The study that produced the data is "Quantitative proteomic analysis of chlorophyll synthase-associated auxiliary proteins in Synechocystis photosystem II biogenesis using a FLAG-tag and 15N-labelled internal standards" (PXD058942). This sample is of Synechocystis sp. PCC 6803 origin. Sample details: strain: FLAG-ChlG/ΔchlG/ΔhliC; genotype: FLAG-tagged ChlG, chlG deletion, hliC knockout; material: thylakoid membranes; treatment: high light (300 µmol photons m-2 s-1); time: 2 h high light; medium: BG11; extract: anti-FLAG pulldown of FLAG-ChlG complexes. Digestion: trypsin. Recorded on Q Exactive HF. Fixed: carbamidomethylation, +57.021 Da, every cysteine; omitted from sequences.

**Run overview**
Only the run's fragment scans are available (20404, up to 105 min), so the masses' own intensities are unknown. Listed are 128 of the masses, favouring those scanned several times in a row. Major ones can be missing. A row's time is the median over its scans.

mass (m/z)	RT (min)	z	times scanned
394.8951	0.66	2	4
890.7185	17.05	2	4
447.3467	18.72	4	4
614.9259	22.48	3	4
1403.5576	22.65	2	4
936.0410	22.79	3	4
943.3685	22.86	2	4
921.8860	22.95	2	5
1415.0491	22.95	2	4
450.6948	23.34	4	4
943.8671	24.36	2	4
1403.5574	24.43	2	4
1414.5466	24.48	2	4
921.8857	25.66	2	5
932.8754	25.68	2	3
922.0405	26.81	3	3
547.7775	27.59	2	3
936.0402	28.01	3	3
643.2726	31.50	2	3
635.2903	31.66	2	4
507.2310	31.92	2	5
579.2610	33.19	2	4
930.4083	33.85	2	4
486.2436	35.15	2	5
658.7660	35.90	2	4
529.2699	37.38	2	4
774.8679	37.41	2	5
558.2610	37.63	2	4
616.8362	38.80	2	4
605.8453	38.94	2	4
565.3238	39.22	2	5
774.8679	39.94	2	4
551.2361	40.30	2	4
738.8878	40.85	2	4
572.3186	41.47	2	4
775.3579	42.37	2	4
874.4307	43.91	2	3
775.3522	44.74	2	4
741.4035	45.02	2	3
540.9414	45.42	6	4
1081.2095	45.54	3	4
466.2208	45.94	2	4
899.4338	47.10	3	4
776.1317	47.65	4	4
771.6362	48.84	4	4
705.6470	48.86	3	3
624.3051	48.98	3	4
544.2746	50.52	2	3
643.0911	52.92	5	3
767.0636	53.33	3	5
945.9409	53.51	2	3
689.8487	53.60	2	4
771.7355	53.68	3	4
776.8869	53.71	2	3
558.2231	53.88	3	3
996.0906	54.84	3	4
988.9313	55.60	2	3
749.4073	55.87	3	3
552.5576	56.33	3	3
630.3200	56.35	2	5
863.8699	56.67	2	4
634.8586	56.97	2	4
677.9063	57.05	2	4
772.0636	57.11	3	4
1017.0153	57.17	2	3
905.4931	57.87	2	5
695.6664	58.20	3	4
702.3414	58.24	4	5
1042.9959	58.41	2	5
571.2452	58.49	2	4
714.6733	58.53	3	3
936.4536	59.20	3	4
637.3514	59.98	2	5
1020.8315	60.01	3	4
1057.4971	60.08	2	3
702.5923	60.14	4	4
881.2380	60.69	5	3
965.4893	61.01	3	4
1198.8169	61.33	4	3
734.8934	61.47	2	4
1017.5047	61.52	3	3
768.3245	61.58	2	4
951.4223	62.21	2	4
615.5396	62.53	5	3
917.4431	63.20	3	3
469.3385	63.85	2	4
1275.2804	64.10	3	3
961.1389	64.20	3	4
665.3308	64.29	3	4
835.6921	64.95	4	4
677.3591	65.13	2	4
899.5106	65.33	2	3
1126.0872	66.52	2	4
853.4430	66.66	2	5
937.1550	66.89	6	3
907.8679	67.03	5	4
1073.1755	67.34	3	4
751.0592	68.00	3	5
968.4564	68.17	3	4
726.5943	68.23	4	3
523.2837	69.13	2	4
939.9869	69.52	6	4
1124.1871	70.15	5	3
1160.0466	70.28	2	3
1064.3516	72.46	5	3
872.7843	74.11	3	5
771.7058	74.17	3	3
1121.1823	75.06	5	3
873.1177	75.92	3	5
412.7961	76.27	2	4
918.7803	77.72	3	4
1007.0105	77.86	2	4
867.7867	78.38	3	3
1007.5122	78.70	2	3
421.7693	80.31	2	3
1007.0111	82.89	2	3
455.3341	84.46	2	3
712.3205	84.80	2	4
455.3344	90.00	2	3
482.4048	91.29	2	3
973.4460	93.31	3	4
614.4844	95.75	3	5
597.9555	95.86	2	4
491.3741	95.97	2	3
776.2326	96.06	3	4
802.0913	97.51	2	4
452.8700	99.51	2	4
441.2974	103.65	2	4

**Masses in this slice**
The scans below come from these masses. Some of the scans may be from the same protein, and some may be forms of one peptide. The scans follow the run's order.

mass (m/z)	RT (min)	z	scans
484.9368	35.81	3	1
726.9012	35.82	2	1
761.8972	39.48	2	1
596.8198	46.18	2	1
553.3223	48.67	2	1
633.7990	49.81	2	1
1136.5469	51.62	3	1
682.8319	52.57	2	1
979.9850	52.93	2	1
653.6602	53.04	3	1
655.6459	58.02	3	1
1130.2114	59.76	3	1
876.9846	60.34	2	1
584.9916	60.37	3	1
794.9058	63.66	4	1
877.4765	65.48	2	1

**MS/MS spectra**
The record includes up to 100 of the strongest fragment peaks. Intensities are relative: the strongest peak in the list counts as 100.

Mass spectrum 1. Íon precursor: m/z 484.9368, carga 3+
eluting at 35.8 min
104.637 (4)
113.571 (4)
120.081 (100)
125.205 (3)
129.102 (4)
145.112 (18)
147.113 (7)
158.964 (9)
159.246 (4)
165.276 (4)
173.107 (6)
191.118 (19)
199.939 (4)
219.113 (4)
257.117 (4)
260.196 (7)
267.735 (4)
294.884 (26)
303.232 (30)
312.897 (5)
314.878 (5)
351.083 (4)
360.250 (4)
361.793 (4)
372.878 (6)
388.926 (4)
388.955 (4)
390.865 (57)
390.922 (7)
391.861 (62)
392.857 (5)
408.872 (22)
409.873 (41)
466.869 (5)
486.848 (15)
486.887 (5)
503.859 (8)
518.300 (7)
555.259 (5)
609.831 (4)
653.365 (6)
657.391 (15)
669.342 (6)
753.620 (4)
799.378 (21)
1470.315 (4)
Candidate sequences:
- FAQAHLQPNSVLK [firm]
From: Penicillin-binding protein 4 (pbp, P74200)
Assigned peaks: [(120.08, "imm. F"), (191.12, "a2"), (657.39, "y6"), (260.20, "y2"), (518.30, "y9++"), (147.11, "y1"), (653.37, "y12++"), (129.10, "y1-H2O"), (219.11, "b2")]

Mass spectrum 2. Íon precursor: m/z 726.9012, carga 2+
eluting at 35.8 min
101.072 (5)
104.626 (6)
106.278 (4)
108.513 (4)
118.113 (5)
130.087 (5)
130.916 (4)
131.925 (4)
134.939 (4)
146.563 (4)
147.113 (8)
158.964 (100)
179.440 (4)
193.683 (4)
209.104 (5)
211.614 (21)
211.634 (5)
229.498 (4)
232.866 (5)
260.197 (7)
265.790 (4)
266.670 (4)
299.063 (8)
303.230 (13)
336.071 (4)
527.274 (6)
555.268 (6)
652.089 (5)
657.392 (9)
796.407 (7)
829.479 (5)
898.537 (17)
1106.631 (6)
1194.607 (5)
Same neutral mass as scan 1, at another charge and at about the same time. Shared peaks include scan 1's y1, y2 and y6.
Candidate sequences:
- FAQAHLQPNSVLK [good]
From: Penicillin-binding protein 4 (pbp, P74200)
Assigned peaks: [(898.54, "y8"), (657.39, "y6"), (147.11, "y1"), (796.41, "b7"), (260.20, "y2"), (555.27, "b5"), (1106.63, "y10"), (527.27, "a5"), (101.07, "imm. Q"), (130.09, "y1-NH3")]

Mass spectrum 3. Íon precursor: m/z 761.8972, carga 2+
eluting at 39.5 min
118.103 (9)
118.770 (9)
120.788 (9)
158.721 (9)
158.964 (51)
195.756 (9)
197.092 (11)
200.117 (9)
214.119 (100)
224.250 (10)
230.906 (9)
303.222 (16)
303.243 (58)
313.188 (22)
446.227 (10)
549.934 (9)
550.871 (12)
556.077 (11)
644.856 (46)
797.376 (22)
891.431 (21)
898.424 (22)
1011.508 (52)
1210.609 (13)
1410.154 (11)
Candidate sequences:
- VNVAQLTSQGQSYK [good]
From: Membrane protein (pilM, P74186)
Assigned peaks: [(214.12, "b2"), (1011.51, "y9"), (797.38, "y7"), (898.42, "y8"), (313.19, "b3"), (1210.61, "y11"), (197.09, "b2-NH3")]

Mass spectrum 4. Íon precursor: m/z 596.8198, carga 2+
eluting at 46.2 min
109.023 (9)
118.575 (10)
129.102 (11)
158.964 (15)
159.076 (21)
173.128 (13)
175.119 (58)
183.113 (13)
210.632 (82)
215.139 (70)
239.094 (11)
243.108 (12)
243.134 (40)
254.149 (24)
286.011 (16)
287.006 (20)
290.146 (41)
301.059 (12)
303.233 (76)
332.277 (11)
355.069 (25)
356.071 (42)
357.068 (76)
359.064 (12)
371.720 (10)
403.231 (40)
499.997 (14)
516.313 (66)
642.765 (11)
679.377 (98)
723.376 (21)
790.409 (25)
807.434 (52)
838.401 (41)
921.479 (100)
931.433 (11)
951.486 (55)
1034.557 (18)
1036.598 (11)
Candidate sequences:
- ASLNQYLIDR [firm]
From: Penicillin-binding protein 4 (pbp, P74200)
Assigned peaks: [(921.48, "y7"), (679.38, "y5"), (516.31, "y4"), (175.12, "y1"), (807.43, "y6"), (290.15, "y2"), (403.23, "y3"), (790.41, "b7"), (254.15, "b3-H2O"), (159.08, "b2"), (1034.56, "y8"), (243.11, "internal-NQ")]

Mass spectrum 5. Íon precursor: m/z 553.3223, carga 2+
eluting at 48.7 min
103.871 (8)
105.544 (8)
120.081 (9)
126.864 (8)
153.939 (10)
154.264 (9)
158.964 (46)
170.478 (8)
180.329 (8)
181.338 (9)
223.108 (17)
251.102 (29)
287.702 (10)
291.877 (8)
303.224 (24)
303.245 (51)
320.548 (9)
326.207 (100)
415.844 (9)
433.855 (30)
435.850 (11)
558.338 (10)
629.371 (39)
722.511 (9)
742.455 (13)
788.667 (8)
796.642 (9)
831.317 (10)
Candidate sequences:
- SYLIAVVANR [good]
From: Slr0613 protein (slr0613, P72582)
Assigned peaks: [(629.37, "y6"), (251.10, "b2"), (223.11, "a2"), (742.46, "y7"), (558.34, "y5")]

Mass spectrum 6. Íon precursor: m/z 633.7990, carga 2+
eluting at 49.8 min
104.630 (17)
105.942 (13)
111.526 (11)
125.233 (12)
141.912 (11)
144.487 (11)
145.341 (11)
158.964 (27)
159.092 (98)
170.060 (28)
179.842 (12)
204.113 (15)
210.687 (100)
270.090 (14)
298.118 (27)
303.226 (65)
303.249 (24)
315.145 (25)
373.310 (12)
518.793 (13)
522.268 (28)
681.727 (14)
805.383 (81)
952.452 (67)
Candidate sequences:
- WQFPADSPYR [good]
From: Penicillin-binding protein 4 (pbp, P74200)
Assigned peaks: [(159.09, "imm. W"), (805.38, "y7"), (952.45, "y8"), (522.27, "y4"), (298.12, "b2-NH3"), (315.15, "b2")]

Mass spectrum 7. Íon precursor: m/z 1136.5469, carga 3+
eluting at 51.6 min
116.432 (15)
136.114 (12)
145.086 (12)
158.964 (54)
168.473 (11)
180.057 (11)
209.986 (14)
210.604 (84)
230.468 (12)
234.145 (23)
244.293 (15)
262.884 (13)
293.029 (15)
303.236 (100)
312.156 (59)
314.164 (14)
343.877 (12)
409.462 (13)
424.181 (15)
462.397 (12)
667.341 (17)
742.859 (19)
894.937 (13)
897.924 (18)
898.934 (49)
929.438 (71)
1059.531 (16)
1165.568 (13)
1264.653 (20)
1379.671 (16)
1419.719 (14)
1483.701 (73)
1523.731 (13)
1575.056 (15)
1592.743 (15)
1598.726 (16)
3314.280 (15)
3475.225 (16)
Candidate sequences:
- VDTIHTVGVENVDSGSPVDPENTLYQM[Oxidation]ASVSK picked at isotope +3 [good]
From: Penicillin-binding protein 4 (pbp, P74200)
Assigned peaks: [(1483.70, "y13"), (929.44, "y8"), (312.16, "internal-PVD"), (234.15, "y2"), (1264.65, "b12"), (897.92, "y16++"), (667.34, "b6"), (1598.73, "y14"), (1379.67, "b13"), (1592.74, "b16-H2O"), (1523.73, "b15"), (1165.57, "b11"), (894.94, "b18-H2O++")]

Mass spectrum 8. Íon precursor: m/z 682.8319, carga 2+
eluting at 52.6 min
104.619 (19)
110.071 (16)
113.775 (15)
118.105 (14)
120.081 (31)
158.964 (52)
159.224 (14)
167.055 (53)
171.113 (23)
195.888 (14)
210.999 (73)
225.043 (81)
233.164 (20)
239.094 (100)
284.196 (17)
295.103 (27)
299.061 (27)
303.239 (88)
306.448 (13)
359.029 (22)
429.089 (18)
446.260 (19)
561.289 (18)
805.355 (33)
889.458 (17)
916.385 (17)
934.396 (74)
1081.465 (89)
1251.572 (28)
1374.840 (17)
Candidate sequences:
- LGLFEDEDGIEK [firm]
From: Membrane protein (pilM, P74186)
Assigned peaks: [(1081.47, "y9"), (934.40, "y8"), (805.36, "y7"), (120.08, "imm. F"), (1251.57, "y11"), (171.11, "b2"), (446.26, "y4"), (561.29, "y5"), (916.39, "y8-H2O"), (284.20, "b3")]

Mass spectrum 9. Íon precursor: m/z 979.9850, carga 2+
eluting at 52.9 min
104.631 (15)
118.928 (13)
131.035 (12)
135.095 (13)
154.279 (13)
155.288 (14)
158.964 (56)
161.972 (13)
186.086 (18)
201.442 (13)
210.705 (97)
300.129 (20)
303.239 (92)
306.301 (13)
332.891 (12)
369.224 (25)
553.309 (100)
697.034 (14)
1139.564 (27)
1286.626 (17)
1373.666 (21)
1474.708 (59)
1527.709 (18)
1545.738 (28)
Candidate sequences:
- ANNLATSFTEDLQPSPPR picked at isotope +1 [firm]
From: Penicillin-binding protein 4 (pbp, P74200)
Assigned peaks: [(553.31, "y5"), (1474.71, "y13"), (1545.74, "y14"), (1139.56, "y10"), (369.22, "y3"), (1373.67, "y12"), (300.13, "b3"), (186.09, "b2"), (1286.63, "y11")]

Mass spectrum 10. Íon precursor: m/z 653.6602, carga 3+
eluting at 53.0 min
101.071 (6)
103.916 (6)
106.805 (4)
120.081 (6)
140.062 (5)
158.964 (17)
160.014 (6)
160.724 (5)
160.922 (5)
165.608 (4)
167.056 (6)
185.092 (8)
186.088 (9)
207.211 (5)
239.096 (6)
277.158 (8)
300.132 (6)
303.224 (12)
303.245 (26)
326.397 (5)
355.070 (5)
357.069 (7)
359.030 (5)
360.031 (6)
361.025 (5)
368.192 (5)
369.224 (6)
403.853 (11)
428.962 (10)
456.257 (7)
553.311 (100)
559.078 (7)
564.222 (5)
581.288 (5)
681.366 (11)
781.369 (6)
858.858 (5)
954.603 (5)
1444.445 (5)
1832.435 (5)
Candidate sequences:
- ANNLATSFTEDLQPSPPR picked at isotope +1 [good]
From: Penicillin-binding protein 4 (pbp, P74200)
Assigned peaks: [(553.31, "y5"), (681.37, "y6"), (186.09, "b2"), (185.09, "internal-PS"), (277.16, "y5++"), (456.26, "y4"), (369.22, "y3"), (120.08, "imm. F"), (300.13, "b3"), (101.07, "imm. Q")]

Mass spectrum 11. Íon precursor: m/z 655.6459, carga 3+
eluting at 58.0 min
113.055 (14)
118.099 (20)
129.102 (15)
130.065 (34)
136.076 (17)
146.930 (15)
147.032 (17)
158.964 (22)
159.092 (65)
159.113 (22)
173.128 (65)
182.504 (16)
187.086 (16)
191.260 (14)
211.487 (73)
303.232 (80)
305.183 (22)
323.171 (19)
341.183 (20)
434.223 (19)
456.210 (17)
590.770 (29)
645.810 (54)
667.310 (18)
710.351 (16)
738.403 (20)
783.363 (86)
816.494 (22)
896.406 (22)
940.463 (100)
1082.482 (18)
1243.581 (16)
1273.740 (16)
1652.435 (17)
Candidate sequences:
- SLASHLGDDWVYWETGK picked at isotope +1 [good]
From: Penicillin-binding protein 4 (pbp, P74200)
Assigned peaks: [(783.36, "y6"), (159.09, "imm. W"), (173.13, "a2"), (305.18, "y3"), (896.41, "b9"), (341.18, "b4-H2O"), (434.22, "y4"), (1082.48, "b10"), (136.08, "imm. Y"), (129.10, "y1-H2O")]

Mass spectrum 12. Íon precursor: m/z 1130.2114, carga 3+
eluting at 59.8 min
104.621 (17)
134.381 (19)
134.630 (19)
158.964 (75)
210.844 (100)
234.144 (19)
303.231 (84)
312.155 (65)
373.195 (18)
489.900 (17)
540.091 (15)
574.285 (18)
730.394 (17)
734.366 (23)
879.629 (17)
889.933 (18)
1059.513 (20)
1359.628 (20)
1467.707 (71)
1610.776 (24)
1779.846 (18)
Candidate sequences:
- VDTIHTVGVENVDSGSPVDPENTLYQMASVSK [tentative]
From: Penicillin-binding protein 4 (pbp, P74200), if the peptide is right
Assigned peaks: [(1467.71, "y13"), (312.16, "internal-PVD"), (1610.78, "b16"), (734.37, "y13++"), (234.14, "y2"), (889.93, "y16++"), (574.29, "b11-H2O++")]

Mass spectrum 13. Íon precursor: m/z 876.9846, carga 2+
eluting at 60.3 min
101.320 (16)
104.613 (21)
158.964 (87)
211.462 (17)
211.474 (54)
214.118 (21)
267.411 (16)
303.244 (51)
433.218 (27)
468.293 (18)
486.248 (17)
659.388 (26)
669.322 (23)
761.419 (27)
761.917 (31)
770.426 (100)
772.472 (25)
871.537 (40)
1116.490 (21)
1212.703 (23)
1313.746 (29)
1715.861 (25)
Candidate sequences:
- VNPETGNGIVLLLSGNR [good]
From: Penicillin-binding protein 4 (pbp, P74200)
Assigned peaks: [(770.43, "y15++"), (871.54, "y8"), (761.92, "y15-NH3++"), (1313.75, "y13"), (433.22, "y4"), (761.42, "y15-H2O++"), (659.39, "y6"), (772.47, "y7"), (1212.70, "y12"), (214.12, "b2")]

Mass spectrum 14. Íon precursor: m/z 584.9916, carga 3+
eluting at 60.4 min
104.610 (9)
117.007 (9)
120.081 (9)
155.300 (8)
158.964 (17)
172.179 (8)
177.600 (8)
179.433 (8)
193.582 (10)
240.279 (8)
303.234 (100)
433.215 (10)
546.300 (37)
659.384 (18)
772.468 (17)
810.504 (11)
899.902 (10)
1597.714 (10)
Same neutral mass as scan 13, in a different charge state and at about the same time. Recurring here: that scan's y4, y6 and y7.
Candidate sequences:
- VNPETGNGIVLLLSGNR [good]
From: Penicillin-binding protein 4 (pbp, P74200)
Assigned peaks: [(546.30, "y5"), (659.38, "y6"), (772.47, "y7"), (433.22, "y4")]

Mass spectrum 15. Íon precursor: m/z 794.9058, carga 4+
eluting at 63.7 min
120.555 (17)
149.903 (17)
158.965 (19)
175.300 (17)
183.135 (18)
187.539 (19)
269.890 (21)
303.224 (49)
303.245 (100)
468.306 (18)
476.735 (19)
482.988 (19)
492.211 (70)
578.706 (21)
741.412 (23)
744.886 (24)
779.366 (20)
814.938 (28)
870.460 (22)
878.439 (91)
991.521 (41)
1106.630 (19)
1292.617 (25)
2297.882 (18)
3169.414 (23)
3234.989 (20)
Candidate sequences:
- M[Oxidation]SYLIAVVAN[Deamidated]RIAAEEAYTTLEQAGFAQK picked at isotope +1 [tentative]
From: Slr0613 protein (slr0613, P72582), if the peptide is right
Assigned peaks: [(878.44, "y8"), (991.52, "y9")]

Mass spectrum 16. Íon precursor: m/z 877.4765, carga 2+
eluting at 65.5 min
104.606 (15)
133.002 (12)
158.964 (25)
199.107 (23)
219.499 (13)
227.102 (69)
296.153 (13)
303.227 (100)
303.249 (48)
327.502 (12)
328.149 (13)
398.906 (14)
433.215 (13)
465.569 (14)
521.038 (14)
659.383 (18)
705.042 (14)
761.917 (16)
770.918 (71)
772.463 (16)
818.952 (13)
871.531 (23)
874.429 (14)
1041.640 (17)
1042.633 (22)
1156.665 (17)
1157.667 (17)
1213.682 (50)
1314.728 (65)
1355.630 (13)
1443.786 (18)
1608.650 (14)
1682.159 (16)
Compared with scan 13, the neutral mass is about 0.98 Da heavier. Recurring here: that scan's y4, y6, y7 and y8. Shifted by that mass, divided by the ion's charge: that scan's y12 to 1213.68, y13 to 1314.73, y15++ to 770.92.
Candidate sequences:
- VNPETGN[Deamidated]GIVLLLSGNR [firm]
From: Penicillin-binding protein 4 (pbp, P74200)
Assigned peaks: [(770.92, "y15++"), (227.10, "internal-PE"), (1314.73, "y13"), (1213.68, "y12"), (199.11, "internal-PE-CO"), (871.53, "y8"), (659.38, "y6"), (1443.79, "y14"), (1041.64, "y10"), (1157.67, "y11 M+1"), (1156.67, "y11"), (761.92, "y15-H2O++"), (772.46, "y7"), (328.15, "internal-PET"), (433.22, "y4")]

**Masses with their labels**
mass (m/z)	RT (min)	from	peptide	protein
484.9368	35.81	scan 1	FAQAHLQPNSVLK	pbp
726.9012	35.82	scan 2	FAQAHLQPNSVLK	pbp
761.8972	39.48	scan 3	VNVAQLTSQGQSYK	pilM
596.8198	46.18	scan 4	ASLNQYLIDR	pbp
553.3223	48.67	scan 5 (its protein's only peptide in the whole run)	SYLIAVVANR	Slr0613 protein (P72582) (rests on one peptide)
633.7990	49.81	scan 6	WQFPADSPYR	pbp
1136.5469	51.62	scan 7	VDTIHTVGVENVDSGSPVDPENTLYQM[Oxidation]ASVSK picked at isotope +3	pbp
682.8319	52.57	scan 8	LGLFEDEDGIEK	pilM
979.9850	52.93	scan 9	ANNLATSFTEDLQPSPPR picked at isotope +1	pbp
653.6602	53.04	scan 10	ANNLATSFTEDLQPSPPR picked at isotope +1	pbp
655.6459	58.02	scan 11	SLASHLGDDWVYWETGK picked at isotope +1	pbp
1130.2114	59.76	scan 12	VDTIHTVGVENVDSGSPVDPENTLYQMASVSK (uncertain)	pbp, if the peptide is right
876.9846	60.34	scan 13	VNPETGNGIVLLLSGNR	pbp
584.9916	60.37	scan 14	VNPETGNGIVLLLSGNR	pbp
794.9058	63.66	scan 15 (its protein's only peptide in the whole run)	M[Oxidation]SYLIAVVAN[Deamidated]RIAAEEAYTTLEQAGFAQK picked at isotope +1 (uncertain)	Slr0613 protein (P72582), if the peptide is right (rests on one peptide)
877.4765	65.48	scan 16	VNPETGN[Deamidated]GIVLLLSGNR	pbp

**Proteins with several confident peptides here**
- Scans 1, 2, 4, 6, 7, 9, 10, 11, 13, 14 and 16: 7 peptides of Penicillin-binding protein 4 (pbp, P74200). These scans cover residues 23-32, 54-85, 114-123, 236-253, 273-285 and 336-369 of its 414 residues. Scan 12 may belong here too.
- Scans 3 and 8: 2 peptides of Membrane protein (pilM, P74186). These scans cover residues 25-38 and 133-144 of its 367 residues.